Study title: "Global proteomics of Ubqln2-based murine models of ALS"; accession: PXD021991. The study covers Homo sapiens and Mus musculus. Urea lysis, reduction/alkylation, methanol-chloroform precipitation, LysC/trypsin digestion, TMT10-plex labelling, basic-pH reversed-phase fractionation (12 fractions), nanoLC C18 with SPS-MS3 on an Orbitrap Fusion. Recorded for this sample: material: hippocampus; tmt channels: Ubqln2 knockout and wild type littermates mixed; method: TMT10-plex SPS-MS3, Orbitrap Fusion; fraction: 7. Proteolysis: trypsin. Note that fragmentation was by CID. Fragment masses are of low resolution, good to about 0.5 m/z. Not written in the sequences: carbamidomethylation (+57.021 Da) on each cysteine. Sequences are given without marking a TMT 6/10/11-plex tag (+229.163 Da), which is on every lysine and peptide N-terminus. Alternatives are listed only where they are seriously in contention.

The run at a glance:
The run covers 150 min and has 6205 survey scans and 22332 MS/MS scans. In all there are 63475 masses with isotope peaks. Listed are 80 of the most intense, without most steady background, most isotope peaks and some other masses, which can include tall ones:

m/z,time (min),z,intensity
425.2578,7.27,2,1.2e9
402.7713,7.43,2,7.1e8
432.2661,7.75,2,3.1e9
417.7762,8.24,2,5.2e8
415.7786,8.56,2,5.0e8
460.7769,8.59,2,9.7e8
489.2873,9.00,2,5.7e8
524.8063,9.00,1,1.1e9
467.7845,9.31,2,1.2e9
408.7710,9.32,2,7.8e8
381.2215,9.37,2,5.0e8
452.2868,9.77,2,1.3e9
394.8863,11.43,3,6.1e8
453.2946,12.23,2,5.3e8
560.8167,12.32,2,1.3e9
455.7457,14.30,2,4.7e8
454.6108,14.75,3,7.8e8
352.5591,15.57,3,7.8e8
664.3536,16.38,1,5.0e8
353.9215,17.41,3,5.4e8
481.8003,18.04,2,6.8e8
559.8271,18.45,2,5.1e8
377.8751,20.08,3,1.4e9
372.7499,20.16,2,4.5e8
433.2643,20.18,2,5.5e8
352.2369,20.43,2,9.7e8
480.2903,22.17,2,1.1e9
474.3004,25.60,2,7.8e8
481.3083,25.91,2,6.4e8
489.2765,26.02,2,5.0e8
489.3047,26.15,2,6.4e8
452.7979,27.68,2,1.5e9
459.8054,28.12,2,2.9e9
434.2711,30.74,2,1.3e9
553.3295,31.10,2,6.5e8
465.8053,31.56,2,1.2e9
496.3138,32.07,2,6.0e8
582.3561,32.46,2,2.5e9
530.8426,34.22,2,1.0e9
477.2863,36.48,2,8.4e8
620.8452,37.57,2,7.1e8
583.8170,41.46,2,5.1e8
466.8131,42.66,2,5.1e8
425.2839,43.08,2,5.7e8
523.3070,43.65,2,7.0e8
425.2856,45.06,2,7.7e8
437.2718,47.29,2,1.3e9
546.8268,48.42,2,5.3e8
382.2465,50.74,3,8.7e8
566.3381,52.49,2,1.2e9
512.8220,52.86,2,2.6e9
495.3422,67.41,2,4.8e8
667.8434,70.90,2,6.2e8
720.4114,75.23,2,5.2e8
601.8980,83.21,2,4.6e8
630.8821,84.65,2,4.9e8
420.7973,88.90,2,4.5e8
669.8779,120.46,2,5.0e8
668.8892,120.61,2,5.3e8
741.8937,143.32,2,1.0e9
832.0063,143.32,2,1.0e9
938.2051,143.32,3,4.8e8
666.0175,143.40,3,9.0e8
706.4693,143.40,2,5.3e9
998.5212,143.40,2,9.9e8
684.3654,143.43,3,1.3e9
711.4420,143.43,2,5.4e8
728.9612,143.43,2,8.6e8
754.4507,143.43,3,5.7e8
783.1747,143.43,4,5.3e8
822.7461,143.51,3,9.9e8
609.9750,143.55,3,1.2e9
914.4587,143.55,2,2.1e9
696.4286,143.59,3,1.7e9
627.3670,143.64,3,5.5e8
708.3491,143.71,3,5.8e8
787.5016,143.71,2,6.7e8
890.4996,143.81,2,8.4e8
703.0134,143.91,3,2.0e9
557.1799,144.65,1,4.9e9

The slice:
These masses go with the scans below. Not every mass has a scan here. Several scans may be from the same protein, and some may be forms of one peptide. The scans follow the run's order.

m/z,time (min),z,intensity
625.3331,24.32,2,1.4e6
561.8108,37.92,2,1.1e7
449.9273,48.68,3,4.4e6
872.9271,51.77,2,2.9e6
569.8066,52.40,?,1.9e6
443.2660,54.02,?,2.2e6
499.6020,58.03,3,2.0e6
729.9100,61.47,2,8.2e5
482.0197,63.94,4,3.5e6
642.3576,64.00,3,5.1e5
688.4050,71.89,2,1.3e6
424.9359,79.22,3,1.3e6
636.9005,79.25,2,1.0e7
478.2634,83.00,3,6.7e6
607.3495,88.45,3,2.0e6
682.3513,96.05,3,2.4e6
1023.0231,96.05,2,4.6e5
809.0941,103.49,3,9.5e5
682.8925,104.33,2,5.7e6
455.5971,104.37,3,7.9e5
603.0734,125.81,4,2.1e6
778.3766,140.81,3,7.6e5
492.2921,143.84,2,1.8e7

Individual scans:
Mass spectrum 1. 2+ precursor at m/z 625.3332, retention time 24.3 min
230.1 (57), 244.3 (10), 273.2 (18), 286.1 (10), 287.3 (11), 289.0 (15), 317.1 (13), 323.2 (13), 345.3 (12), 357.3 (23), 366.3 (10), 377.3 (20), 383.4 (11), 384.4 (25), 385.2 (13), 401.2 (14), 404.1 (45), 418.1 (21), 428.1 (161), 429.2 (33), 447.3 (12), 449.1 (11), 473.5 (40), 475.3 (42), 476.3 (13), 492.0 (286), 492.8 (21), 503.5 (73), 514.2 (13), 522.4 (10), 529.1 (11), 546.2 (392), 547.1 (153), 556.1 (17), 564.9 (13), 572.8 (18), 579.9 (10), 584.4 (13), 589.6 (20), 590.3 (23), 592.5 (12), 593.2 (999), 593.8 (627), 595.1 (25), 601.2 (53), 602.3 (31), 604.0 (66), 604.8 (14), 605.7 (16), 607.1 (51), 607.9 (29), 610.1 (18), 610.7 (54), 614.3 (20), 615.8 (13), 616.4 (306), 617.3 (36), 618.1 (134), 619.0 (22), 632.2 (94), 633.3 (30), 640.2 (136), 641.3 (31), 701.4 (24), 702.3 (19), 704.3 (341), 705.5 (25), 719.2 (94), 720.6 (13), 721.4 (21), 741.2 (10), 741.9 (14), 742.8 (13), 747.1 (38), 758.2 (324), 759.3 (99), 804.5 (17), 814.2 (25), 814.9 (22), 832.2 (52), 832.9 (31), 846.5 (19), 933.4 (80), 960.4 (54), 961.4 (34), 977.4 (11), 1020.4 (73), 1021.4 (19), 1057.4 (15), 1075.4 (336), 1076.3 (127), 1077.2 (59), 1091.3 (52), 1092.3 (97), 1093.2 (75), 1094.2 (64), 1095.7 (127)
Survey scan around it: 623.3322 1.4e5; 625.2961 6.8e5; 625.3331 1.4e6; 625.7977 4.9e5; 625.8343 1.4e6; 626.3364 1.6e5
Fragment assignments:
mz,ion
418.1,y_3
618.1,y_5
747.1,y_6
933.4,y_8
404.1,b_2
632.2,b_4
719.2,b_5
960.4,b_7
1075.4,b_8
601.2,y_5-NH3
701.4,b_5-H2O
814.2,b_6-H2O
475.3,a_3
616.4,precursor-H2O^2
619.0,y_5 isotope
633.3,b_4 isotope
961.4,b_7 isotope
1076.3,b_8 isotope
Candidate: SSVESLQN(deam)R
Probability correct: 0.85
Competing matches: SSVESLQ(deam)NR (0.15)
Positional isomers that this scan does not fully resolve.

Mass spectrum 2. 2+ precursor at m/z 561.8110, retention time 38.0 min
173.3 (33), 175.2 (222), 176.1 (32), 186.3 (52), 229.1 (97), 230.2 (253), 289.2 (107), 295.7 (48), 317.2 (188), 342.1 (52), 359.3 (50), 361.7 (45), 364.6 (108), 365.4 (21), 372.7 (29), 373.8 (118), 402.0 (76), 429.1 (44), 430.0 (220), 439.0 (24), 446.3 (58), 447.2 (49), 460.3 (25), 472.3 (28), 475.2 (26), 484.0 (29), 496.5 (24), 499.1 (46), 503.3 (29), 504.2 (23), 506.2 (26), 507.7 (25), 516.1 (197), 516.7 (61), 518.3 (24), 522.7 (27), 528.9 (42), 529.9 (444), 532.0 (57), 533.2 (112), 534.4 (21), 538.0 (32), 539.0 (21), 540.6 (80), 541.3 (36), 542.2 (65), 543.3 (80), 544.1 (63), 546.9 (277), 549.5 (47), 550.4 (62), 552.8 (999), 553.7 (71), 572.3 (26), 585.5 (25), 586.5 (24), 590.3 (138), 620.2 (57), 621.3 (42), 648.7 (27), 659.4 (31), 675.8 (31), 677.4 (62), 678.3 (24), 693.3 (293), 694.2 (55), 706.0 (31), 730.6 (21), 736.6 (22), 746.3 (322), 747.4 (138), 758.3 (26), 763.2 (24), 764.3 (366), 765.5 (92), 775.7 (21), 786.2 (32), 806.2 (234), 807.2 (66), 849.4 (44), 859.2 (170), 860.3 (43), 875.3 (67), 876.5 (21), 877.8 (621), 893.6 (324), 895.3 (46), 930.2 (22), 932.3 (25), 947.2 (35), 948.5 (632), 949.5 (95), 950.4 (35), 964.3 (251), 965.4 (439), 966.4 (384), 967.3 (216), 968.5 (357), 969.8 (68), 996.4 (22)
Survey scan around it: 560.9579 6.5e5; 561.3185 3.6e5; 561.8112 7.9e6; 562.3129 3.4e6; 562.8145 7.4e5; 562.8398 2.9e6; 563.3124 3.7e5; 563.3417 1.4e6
Fragment assignments:
mz,ion
175.2,y_1
359.3,y_3
446.3,y_4
533.2,y_5
693.3,y_6
806.2,y_7
317.2,b_1
430.0,b_2
590.3,b_3
677.4,b_4
764.3,b_5
948.5,b_7
229.1,y_2-NH3
572.3,b_3-H2O
659.4,b_4-H2O
746.3,b_5-H2O
289.2,a_1
552.8,precursor-H2O^2
678.3,b_4 isotope
694.2,y_6 isotope
747.4,b_5-H2O isotope
807.2,y_7 isotope
949.5,b_7 isotope
Candidate: SICSSLAR
Probability correct: 0.99

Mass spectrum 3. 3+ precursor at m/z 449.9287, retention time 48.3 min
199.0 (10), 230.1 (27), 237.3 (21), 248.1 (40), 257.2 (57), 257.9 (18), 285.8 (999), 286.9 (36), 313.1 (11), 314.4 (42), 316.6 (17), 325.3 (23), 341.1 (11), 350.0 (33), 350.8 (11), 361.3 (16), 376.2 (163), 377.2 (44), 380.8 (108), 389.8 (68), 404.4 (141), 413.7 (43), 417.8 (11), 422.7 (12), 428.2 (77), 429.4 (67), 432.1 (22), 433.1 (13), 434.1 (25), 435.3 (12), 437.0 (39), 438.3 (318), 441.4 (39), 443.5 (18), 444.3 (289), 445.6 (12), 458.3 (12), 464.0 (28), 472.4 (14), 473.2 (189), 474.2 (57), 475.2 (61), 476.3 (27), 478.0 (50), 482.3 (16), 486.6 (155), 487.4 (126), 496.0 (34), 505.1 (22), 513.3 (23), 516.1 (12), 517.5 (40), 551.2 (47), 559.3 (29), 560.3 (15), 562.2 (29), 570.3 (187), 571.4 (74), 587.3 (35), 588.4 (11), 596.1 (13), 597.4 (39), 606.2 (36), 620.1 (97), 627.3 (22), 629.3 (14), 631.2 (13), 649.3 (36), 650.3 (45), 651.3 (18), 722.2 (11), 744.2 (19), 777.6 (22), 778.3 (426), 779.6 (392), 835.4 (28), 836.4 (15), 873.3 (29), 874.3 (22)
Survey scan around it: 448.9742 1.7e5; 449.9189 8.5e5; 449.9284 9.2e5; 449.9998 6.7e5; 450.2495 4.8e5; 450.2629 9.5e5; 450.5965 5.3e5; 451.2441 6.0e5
Fragment assignments:
mz,ion
376.2,y_1
473.2,y_2
570.3,y_3
285.8,y_3^2
562.2,b_3
649.3,b_4
778.3,b_5
438.3,b_6^2
380.8,b_5-H2O^2
486.6,b_7^2 or y_7^2
444.3,precursor-H2O^3
474.2,y_2 isotope
571.4,y_3 isotope
Candidate: FQGSEPPK
Probability correct: 0.99

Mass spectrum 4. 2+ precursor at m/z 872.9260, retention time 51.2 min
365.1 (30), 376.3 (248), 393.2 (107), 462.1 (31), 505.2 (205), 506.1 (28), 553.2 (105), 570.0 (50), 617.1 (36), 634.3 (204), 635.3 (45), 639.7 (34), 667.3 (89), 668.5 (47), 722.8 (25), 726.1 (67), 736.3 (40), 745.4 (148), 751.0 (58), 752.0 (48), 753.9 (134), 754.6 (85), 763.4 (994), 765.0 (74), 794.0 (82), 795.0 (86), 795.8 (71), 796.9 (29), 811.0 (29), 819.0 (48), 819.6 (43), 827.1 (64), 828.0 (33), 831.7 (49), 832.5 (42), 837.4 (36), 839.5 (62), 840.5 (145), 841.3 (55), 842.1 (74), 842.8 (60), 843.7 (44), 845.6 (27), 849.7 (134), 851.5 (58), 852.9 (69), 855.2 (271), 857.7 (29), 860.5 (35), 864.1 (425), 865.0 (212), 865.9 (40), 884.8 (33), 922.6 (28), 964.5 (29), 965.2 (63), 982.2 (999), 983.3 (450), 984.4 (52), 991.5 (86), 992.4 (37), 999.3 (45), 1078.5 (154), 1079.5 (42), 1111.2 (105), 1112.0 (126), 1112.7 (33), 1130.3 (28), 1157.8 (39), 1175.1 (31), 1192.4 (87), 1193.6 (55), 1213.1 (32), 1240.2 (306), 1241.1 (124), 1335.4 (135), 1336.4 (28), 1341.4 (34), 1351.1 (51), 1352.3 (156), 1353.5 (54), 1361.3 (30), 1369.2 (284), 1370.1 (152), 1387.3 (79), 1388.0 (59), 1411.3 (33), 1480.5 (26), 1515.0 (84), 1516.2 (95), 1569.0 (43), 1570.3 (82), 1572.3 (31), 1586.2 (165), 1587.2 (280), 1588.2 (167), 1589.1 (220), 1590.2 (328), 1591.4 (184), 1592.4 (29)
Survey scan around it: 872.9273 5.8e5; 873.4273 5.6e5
Fragment assignments:
mz,ion
376.3,y_1
505.2,y_2
634.3,y_3
763.4,y_4
991.5,y_6
1078.5,y_7
1192.4,y_8
393.2,b_1
553.2,b_2
667.3,b_3
982.2,b_6
1111.2,b_7
1240.2,b_8
1369.2,b_9
617.1,y_3-NH3
1335.4,y_9-NH3
736.3,b_4-H2O
965.2,b_6-NH3
365.1,a_1
1341.4,a_9
1352.3,y_9 or b_9-NH3
864.1,precursor-H2O^2
506.1,y_2 isotope
635.3,y_3 isotope
983.3,b_6 isotope
992.4,y_6 isotope
1079.5,y_7 isotope
1241.1,b_8 isotope
1336.4,y_9-NH3 isotope
1370.1,b_9 isotope
Candidate: YCNSLDEEEK
Probability correct: 0.99

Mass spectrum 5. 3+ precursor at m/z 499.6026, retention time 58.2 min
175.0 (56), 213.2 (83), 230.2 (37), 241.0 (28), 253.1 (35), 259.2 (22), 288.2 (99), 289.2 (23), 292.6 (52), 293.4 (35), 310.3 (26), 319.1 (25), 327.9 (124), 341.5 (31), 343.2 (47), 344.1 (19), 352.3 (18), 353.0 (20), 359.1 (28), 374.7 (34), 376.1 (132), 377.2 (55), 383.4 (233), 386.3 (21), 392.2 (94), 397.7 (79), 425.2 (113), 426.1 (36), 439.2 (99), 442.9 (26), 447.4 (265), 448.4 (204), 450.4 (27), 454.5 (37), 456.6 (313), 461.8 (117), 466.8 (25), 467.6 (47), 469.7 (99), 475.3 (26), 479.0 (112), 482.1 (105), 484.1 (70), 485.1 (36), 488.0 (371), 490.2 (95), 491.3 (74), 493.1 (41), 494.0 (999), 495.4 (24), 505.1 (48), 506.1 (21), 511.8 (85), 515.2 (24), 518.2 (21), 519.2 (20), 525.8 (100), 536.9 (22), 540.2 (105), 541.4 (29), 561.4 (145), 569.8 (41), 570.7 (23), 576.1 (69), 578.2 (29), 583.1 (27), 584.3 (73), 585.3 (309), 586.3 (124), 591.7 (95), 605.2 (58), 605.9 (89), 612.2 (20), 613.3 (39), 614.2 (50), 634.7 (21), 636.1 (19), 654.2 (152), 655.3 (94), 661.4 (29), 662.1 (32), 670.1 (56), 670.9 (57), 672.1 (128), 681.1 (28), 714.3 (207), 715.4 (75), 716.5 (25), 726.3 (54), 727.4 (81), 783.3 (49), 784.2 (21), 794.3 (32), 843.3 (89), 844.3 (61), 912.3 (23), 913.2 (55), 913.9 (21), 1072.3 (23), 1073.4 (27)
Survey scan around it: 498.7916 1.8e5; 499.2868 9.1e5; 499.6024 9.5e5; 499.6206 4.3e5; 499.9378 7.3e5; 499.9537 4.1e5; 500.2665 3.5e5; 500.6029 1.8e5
Fragment assignments:
mz,ion
175.0,y_1
288.2,y_2
425.2,y_3
540.2,y_4
654.2,y_5
327.9,y_5^2
783.3,y_6
392.2,y_6^2
912.3,y_7
456.6,y_7^2
343.2,b_1
585.3,b_3
714.3,b_4
843.3,b_5
479.0,b_6^2
1072.3,b_7
494.0,precursor-H2O^3
426.1,y_3 isotope
541.4,y_4 isotope
586.3,b_3 isotope
715.4,b_4 isotope
784.2,y_6 isotope
844.3,b_5 isotope
Candidate: LLEEENDHLR
Probability correct: 0.99

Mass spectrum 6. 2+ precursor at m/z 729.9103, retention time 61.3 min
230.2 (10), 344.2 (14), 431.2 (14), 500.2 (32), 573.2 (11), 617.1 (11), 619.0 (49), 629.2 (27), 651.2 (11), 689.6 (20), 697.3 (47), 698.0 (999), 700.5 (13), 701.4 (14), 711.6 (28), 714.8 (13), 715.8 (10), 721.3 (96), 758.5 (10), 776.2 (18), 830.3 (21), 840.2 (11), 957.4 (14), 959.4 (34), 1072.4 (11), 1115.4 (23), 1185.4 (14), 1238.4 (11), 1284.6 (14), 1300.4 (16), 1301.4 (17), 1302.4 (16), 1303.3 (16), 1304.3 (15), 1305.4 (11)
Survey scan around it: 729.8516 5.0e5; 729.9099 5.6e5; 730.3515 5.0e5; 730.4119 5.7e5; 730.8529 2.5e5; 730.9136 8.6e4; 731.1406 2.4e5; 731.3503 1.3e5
Fragment assignments:
mz,ion
500.2,y_4
629.2,y_5
1115.4,y_10
830.3,b_6
959.4,b_7
Candidate: NSAAQEELLVR
Probability correct: 0.99

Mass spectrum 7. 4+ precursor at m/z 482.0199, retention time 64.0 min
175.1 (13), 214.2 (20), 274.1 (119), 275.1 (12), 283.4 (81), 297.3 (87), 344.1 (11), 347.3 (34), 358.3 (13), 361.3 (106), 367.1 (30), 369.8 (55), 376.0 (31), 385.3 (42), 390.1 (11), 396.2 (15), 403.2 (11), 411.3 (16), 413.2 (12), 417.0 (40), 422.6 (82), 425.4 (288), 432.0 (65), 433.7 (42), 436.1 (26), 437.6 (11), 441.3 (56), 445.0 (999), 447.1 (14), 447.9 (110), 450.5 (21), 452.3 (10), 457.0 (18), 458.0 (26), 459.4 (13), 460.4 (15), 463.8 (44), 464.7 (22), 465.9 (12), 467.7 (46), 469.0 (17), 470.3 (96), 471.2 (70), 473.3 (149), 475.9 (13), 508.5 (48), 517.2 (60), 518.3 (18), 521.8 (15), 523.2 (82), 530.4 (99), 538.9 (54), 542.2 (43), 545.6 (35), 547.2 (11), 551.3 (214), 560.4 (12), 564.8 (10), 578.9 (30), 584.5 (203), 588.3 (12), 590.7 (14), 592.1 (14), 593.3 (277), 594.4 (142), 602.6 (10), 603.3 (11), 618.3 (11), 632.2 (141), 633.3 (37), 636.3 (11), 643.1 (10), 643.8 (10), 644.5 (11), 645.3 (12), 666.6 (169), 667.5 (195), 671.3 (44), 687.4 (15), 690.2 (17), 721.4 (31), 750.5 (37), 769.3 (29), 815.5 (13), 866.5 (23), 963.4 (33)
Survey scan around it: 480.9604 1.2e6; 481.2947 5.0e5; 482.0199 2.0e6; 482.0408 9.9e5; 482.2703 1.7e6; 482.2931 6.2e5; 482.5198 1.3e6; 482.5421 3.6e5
Fragment assignments:
mz,ion
274.1,y_2
517.2,y_4
632.2,y_5
769.3,y_6
866.5,y_7
433.7,y_7^2
963.4,y_8
538.9,y_9^2
671.3,y_11^2
447.9,y_11^3
523.2,y_13^3
721.4,b_4
361.3,b_4^2
530.4,b_7^2
578.9,b_8^2
470.3,b_10^3
551.3,b_12^3
425.4,b_5^2 or y_7-NH3^2
584.5,b_13^3 or b_3
518.3,y_4 isotope
633.3,y_5 isotope
Candidate: QLLHQLPPHDNEVR
Probability correct: 0.99

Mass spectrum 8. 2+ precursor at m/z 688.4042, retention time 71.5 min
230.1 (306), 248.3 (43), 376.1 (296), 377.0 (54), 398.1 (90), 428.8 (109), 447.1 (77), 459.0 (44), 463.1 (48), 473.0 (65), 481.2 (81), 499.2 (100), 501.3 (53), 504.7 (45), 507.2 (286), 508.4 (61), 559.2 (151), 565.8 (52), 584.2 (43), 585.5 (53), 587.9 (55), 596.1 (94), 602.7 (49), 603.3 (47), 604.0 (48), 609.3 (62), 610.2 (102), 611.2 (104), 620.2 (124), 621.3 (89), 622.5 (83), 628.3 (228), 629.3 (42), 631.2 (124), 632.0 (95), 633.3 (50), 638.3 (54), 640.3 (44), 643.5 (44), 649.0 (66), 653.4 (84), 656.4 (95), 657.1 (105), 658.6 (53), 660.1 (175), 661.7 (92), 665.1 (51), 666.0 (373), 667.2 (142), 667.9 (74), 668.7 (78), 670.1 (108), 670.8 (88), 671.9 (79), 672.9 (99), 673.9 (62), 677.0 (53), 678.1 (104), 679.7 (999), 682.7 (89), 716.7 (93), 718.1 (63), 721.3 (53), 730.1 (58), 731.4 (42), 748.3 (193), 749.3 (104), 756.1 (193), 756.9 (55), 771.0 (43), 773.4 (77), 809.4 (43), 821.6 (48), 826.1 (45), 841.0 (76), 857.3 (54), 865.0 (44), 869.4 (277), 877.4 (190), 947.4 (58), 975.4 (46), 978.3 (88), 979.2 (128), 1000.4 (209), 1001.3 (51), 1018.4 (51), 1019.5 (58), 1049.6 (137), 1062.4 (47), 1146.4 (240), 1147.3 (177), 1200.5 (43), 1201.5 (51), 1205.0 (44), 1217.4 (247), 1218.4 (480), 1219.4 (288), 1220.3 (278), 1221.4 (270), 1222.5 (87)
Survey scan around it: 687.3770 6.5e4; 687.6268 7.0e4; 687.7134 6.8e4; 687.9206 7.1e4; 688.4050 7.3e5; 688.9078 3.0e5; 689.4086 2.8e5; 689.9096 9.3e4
Fragment assignments:
mz,ion
376.1,y_1
507.2,y_2
620.2,y_3
748.3,y_4
877.4,y_5
1049.6,y_7
398.1,b_2
499.2,b_3
628.3,b_4
869.4,b_6
1000.4,b_7
603.3,y_3-NH3
731.4,y_4-NH3
481.2,b_3-H2O
610.2,b_4-H2O
679.7,precursor-H2O^2
377.0,y_1 isotope
508.4,y_2 isotope
629.3,b_4 isotope
749.3,y_4 isotope
1001.3,b_7 isotope
Candidate: PATEQLMK
Probability correct: 0.99

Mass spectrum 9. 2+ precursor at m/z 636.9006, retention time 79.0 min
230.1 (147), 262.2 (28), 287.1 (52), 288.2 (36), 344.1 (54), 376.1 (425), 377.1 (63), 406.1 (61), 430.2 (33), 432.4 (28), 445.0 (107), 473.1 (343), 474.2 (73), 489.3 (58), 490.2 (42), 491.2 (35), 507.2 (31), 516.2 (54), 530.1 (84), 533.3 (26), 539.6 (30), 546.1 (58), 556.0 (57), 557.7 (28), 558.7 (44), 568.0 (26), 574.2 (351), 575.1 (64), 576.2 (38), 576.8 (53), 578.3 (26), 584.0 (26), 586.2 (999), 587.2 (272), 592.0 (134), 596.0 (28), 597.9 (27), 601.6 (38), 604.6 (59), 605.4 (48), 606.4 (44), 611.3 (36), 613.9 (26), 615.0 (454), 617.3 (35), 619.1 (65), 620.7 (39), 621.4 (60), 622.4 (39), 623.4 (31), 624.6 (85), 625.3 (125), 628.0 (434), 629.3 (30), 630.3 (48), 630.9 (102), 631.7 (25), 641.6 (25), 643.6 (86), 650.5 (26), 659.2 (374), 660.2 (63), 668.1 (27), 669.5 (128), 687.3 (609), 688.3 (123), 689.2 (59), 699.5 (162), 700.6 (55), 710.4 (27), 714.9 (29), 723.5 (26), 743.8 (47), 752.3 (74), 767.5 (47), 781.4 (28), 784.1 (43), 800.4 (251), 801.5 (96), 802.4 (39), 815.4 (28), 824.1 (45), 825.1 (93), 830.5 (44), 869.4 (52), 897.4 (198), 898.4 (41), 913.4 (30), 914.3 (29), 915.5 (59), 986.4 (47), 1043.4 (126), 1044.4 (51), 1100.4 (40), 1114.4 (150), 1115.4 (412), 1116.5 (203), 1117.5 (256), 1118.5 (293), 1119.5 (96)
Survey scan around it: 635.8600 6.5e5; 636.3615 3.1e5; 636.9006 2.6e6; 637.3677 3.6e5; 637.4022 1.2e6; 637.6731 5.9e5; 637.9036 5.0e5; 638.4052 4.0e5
Fragment assignments:
mz,ion
376.1,y_1
489.3,y_2
586.2,y_3
699.5,y_4
800.4,y_5
986.4,y_7
287.1,b_1
344.1,b_2
473.1,b_3
574.2,b_4
687.3,b_5
897.4,b_7
445.0,a_3
628.0,precursor-H2O^2
377.1,y_1 isotope
474.2,b_3 isotope
575.1,b_4 isotope
587.2,y_3 isotope
688.3,b_5 isotope
700.6,y_4 isotope
801.5,y_5 isotope
898.4,b_7 isotope
Candidate: GGETLPLK
Probability correct: 0.99

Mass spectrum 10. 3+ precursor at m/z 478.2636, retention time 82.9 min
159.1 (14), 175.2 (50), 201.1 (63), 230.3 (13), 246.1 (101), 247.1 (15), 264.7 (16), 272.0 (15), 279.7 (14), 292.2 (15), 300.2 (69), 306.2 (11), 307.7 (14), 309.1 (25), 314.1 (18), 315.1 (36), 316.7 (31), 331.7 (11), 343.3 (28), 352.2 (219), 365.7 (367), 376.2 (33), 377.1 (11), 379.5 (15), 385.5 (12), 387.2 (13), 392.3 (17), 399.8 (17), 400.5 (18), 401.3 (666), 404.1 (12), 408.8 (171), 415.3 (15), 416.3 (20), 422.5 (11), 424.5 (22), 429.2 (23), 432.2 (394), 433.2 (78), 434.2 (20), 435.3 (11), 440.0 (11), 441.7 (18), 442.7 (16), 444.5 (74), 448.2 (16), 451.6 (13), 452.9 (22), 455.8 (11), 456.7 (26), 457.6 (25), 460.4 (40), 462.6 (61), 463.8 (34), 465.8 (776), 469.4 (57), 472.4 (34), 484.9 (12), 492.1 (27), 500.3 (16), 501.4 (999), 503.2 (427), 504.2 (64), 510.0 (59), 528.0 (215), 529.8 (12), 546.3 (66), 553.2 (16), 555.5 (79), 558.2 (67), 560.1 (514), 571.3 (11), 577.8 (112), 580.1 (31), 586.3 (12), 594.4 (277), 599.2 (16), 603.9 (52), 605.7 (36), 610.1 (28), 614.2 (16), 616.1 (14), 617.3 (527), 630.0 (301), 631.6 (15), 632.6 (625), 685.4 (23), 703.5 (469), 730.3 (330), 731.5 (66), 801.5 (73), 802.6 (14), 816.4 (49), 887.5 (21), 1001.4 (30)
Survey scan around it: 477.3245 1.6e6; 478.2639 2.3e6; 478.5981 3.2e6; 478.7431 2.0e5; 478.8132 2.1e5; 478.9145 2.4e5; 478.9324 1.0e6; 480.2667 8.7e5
Fragment assignments:
mz,ion
175.2,y_1
432.2,y_3
546.3,y_4
617.3,y_5
730.3,y_6
365.7,y_6^2
703.5,b_4
352.2,b_4^2
816.4,b_5
408.8,b_5^2
887.5,b_6
1001.4,b_7
630.0,b_9^2
685.4,b_4-H2O
501.4,b_2 or b_7^2
433.2,y_3 isotope
731.5,y_6 isotope
Candidate: DRDSIANRTR
Probability correct: 0.55
Competing matches: DRSDIANRTR (0.20); another sequence or form (0.25)
The peaks leave doubt about the order of one residue pair.

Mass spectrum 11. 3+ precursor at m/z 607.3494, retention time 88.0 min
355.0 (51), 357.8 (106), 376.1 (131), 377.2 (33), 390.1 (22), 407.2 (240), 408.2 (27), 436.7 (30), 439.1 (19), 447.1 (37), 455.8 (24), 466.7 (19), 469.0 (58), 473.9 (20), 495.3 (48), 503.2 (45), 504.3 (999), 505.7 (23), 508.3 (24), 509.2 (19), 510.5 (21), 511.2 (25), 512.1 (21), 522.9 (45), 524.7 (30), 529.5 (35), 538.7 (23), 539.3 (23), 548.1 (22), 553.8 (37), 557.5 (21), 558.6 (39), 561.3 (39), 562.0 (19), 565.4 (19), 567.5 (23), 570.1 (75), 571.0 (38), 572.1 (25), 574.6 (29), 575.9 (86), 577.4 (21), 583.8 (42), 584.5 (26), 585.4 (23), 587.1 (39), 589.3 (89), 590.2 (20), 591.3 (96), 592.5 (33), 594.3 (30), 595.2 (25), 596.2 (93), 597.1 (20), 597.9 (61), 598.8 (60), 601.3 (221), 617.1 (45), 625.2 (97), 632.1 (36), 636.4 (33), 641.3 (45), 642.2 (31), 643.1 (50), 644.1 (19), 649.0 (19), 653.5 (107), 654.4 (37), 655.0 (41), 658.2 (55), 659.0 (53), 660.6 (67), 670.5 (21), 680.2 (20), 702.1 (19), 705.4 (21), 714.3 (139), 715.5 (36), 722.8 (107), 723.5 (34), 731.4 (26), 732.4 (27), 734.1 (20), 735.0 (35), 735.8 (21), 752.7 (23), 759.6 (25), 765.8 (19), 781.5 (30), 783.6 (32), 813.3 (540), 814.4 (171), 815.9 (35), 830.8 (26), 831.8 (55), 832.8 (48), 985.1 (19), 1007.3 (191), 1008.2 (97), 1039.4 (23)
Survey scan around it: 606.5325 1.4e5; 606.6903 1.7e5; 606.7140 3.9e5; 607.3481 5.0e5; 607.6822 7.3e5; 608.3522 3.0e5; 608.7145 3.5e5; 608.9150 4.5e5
Fragment assignments:
mz,ion
376.1,y_1
596.2,y_3
1007.3,y_7
504.3,y_7^2
714.3,b_6
813.3,b_7
407.2,b_7^2
1039.4,b_9
722.8,b_13^2 or y_12-H2O^2
377.2,y_1 isotope
597.1,y_3 isotope
715.5,b_6 isotope
814.4,b_7 isotope
1008.2,y_7 isotope
Candidate: GAGSVLVPEQGGYK
Probability correct: 0.99

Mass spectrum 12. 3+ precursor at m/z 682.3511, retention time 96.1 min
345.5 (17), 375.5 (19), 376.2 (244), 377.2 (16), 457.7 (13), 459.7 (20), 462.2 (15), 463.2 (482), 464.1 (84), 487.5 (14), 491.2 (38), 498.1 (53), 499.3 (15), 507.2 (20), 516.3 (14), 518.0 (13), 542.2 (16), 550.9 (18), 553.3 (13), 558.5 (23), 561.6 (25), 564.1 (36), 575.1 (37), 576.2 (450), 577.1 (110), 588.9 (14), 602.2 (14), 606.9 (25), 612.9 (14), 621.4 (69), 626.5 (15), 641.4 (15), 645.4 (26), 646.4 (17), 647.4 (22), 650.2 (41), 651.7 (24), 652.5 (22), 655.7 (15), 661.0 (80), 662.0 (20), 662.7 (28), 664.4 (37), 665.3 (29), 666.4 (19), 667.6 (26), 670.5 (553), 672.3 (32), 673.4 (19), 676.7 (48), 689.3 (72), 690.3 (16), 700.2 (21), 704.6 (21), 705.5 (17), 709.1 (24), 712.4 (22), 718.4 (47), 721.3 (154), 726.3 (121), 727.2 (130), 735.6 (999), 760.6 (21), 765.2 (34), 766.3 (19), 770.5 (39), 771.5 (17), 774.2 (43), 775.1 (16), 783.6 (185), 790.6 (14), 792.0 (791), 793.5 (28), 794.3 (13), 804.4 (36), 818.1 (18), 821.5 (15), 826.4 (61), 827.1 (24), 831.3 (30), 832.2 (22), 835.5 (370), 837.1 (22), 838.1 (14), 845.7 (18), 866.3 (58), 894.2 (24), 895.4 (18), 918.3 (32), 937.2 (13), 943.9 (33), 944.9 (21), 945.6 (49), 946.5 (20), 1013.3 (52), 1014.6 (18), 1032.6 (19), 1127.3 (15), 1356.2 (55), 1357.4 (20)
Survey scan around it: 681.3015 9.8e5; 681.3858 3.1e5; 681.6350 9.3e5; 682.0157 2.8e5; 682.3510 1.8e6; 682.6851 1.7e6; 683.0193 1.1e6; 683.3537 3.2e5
Fragment assignments:
mz,ion
376.2,y_1
463.2,y_2
576.2,y_3
689.3,y_4
804.4,y_5
459.7,y_6^2
765.2,b_5
866.3,b_6
1013.3,b_7
564.1,b_8^2
735.6,b_11^2
792.0,b_12^2
835.5,b_13^2
672.3,y_4-NH3
661.0,b_4-NH3
498.1,b_7-H2O^2
726.3,b_11-H2O^2
650.2,a_4
377.2,y_1 isotope
464.1,y_2 isotope
577.1,y_3 isotope
662.0,b_4-NH3 isotope
690.3,y_4 isotope
766.3,b_5 isotope
Candidate: SNSCSTFNNDILSK
Probability correct: 0.99

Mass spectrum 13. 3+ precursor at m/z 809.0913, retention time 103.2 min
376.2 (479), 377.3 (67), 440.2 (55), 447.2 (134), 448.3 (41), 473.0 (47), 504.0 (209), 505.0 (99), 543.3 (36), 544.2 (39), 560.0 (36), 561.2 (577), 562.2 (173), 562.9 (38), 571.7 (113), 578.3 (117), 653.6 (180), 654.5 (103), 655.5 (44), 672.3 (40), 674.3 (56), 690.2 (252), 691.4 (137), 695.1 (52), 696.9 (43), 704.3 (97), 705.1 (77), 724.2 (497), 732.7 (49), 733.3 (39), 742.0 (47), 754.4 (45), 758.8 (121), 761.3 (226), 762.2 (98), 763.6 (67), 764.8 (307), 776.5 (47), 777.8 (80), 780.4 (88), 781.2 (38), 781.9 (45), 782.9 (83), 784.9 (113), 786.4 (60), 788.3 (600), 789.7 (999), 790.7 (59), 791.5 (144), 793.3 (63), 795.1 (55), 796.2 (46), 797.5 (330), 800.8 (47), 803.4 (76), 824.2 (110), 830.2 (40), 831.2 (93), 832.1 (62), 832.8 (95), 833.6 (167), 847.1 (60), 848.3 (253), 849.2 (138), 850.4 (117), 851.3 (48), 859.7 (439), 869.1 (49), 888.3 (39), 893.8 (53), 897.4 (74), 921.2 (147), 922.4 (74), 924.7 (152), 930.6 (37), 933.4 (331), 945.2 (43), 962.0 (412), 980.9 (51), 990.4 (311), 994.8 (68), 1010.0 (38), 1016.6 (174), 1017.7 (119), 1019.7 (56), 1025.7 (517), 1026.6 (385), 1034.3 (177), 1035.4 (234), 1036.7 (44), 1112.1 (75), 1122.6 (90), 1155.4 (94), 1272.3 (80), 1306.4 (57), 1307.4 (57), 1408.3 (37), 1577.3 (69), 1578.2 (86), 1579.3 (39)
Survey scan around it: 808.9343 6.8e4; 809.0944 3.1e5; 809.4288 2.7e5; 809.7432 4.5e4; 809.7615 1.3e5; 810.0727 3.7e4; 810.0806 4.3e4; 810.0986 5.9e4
Fragment assignments:
mz,ion
376.2,y_1
447.2,y_2
561.2,y_4
690.2,y_5
761.3,y_6
848.3,y_7
788.3,y_15^2
888.3,y_17^2
921.2,b_7
1034.3,b_8
1306.4,b_11
653.6,b_11^2
704.3,b_12^2
732.7,b_13^2
789.7,b_14^2
832.8,b_15^2
933.4,b_17^2
990.4,b_19^2
1025.7,b_20^2
544.2,y_4-NH3
672.3,y_5-H2O
830.2,y_7-H2O
780.4,b_14-H2O^2
504.0,y_3 or b_3-NH3
377.3,y_1 isotope
448.3,y_2 isotope
562.2,y_4 isotope
762.2,y_6 isotope
849.2,y_7 isotope
922.4,b_7 isotope
1307.4,b_11 isotope
Candidate: GSM(ox)ESLALSNATGLSAEGGAK
Probability correct: 0.99

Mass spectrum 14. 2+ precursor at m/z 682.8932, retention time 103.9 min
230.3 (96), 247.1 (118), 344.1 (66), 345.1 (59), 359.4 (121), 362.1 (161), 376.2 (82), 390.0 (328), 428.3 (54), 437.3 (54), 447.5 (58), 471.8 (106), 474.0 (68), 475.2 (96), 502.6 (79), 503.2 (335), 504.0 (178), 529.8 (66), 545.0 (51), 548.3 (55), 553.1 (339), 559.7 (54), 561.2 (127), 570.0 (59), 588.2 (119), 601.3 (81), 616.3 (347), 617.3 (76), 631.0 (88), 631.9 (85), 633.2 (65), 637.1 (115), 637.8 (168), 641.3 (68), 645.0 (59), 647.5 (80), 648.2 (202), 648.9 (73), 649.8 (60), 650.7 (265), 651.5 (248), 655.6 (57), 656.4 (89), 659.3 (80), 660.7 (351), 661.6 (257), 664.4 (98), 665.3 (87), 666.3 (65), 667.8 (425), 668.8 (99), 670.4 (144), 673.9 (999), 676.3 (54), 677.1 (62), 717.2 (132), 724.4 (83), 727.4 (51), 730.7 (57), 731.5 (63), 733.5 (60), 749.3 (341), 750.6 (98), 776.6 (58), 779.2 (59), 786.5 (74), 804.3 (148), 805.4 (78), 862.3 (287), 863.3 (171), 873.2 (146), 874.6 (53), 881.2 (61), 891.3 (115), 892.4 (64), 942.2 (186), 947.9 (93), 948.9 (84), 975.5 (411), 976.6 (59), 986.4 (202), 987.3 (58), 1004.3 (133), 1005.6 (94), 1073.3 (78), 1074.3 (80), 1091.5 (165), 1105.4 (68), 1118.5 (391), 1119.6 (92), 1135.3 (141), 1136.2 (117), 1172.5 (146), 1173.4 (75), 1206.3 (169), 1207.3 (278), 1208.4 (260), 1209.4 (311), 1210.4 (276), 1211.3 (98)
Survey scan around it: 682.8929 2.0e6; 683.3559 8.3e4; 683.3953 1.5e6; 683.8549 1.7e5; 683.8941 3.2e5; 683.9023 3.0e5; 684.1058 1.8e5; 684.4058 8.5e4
Fragment assignments:
mz,ion
561.2,y_5
648.2,y_6
749.3,y_7
862.3,y_8
975.5,y_9
390.0,b_1
503.2,b_2
616.3,b_3
717.2,b_4
804.3,b_5
891.3,b_6
1004.3,b_7
1091.5,b_8
344.1,y_3-NH3
786.5,b_5-H2O
986.4,b_7-H2O
1172.5,b_9-H2O
362.1,a_1
475.2,a_2
588.2,a_3
673.9,precursor-H2O^2
617.3,b_3 isotope
805.4,b_5 isotope
863.3,y_8 isotope
892.4,b_6 isotope
976.6,y_9 isotope
987.3,b_7-H2O isotope
1173.4,b_9-H2O isotope
Candidate: CLLTSSLSVR
Probability correct: 0.99

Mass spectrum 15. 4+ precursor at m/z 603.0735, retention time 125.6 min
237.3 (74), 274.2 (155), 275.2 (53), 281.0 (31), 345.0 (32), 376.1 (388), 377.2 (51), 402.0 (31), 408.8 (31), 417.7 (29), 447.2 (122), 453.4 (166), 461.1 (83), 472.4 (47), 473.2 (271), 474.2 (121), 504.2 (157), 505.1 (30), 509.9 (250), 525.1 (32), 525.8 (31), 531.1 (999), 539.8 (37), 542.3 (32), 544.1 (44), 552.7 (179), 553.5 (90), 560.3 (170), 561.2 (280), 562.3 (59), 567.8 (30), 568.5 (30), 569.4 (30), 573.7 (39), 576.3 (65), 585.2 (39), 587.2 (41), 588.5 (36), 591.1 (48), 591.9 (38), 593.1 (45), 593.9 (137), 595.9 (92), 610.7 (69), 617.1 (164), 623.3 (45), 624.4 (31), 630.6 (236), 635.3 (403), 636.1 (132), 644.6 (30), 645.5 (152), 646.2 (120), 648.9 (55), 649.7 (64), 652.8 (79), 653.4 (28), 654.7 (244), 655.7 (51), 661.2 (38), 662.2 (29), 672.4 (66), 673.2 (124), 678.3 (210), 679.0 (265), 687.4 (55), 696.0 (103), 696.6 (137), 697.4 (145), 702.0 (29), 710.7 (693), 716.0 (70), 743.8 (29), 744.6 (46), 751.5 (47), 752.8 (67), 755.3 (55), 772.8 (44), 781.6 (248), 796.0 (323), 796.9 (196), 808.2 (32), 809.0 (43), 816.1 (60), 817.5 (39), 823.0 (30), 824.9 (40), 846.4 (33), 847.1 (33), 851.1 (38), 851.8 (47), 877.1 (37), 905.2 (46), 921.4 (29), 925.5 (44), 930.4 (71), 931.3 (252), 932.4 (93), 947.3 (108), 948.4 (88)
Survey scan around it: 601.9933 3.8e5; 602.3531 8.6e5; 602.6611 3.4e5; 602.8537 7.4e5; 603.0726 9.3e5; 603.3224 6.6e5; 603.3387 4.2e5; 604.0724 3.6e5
Against scan 13, this peptide measures about 15.99 Da lighter. Shared peaks include scan 13's y_1, y_2 and y_4. Shifted by that mass, divided by the ion's charge: that scan's b_14^2 to 781.6.
Fragment assignments:
mz,ion
376.1,y_1
447.2,y_2
504.2,y_3
561.2,y_4
560.3,y_10^2
595.9,y_11^2
646.2,b_11^2
781.6,b_14^2
673.2,y_5-NH3
509.9,y_9^2 or b_8^2
696.6,y_13^2 or b_12^2
377.2,y_1 isotope
562.3,y_4 isotope
Candidate: GSMESLALSNATGLSAEGGAK
Probability correct: 0.99

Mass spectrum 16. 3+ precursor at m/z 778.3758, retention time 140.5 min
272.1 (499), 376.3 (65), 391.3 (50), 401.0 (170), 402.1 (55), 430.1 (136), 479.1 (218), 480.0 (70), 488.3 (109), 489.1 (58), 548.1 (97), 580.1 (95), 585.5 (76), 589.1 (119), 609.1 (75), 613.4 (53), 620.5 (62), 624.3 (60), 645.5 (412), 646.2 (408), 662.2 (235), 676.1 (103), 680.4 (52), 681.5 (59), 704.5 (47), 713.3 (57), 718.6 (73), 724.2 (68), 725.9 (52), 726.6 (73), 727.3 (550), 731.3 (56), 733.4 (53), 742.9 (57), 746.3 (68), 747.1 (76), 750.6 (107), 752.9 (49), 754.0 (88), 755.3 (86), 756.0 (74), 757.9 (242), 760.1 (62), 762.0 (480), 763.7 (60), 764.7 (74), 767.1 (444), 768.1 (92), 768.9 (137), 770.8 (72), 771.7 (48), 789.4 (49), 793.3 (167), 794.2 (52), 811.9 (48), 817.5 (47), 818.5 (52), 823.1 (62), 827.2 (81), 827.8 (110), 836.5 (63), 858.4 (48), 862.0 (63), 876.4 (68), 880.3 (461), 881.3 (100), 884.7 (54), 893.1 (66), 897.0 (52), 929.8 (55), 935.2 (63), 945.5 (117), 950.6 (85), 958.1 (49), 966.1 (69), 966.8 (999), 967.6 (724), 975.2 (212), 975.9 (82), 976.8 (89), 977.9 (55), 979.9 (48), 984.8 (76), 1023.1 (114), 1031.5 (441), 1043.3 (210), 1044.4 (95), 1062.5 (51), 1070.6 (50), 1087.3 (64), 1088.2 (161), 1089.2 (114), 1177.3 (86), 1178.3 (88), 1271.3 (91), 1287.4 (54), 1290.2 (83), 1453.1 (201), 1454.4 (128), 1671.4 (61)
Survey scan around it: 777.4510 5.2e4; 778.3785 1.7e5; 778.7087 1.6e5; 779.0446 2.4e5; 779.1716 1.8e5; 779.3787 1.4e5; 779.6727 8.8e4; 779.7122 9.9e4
Fragment assignments:
mz,ion
272.1,y_2
401.0,y_3
548.1,y_4
662.2,y_5
793.3,y_6
880.3,y_7
1043.3,y_8
676.1,b_4
876.4,b_6
488.3,b_7^2
1062.5,b_8
1177.3,b_9
589.1,b_9^2
645.5,b_10^2
727.3,b_11^2
836.5,b_13^2
966.8,b_15^2
1031.5,b_16^2
858.4,b_6-H2O
580.1,b_9-H2O^2
762.0,b_12-H2O^2
827.2,b_13-H2O^2
402.1,y_3 isotope
794.2,y_6 isotope
881.3,y_7 isotope
Candidate: QGCTVTVSDLYSMNFEPR
Probability correct: 0.99

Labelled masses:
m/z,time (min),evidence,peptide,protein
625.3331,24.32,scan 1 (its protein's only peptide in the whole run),SSVESLQN(deam)R (site uncertain),Traf3 (rests on one peptide)
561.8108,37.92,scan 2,SICSSLAR,Bpnt1
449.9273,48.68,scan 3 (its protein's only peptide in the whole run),FQGSEPPK,Gabbr2 (rests on one peptide)
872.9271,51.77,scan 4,YCNSLDEEEK,Prickle2
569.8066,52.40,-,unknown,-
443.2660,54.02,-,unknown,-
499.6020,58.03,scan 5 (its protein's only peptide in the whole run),LLEEENDHLR,Hap1 (rests on one peptide)
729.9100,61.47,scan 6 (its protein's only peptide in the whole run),NSAAQEELLVR,Gfod2 (rests on one peptide)
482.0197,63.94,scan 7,QLLHQLPPHDNEVR,Prickle2
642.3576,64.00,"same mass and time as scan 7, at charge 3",QLLHQLPPHDNEVR,Prickle2
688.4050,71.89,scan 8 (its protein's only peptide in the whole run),PATEQLMK,Tnik (rests on one peptide)
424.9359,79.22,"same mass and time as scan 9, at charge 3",GGETLPLK,Ncoa7
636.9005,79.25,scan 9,GGETLPLK,Ncoa7
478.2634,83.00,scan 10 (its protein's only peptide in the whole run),DRDSIANRTR (uncertain),"Rnf6, if the peptide is right (rests on one peptide)"
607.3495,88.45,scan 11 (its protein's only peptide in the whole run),GAGSVLVPEQGGYK,Traf3 (rests on one peptide)
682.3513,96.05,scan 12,SNSCSTFNNDILSK,Ncoa7
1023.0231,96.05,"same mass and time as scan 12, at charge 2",SNSCSTFNNDILSK,Ncoa7
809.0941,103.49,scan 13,GSM(ox)ESLALSNATGLSAEGGAK,Prickle2
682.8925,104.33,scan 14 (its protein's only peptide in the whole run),CLLTSSLSVR,Echdc1 (rests on one peptide)
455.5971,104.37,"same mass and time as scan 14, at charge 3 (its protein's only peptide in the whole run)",CLLTSSLSVR,Echdc1 (rests on one peptide)
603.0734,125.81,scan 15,GSMESLALSNATGLSAEGGAK,Prickle2
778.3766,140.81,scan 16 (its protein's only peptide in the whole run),QGCTVTVSDLYSMNFEPR,Nqo2 (rests on one peptide)
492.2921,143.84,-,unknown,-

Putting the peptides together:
- Scans 1 and 11: 2 peptides of TNF receptor-associated factor 3 (Traf3, Q60803). These scans cover residues 26-39 and 351-359 of its 567 residues.
- Scans 4, 7, 13 and 15: 3 peptides of Prickle-like protein 2 (Prickle2, Q80Y24). These scans cover residues 75-98 and 543-563 of its 845 residues.
- Scans 9 and 12: 2 peptides of Nuclear receptor coactivator 7 (Ncoa7, Q6DFV7). These scans cover residues 583-590 and 915-928 of its 943 residues.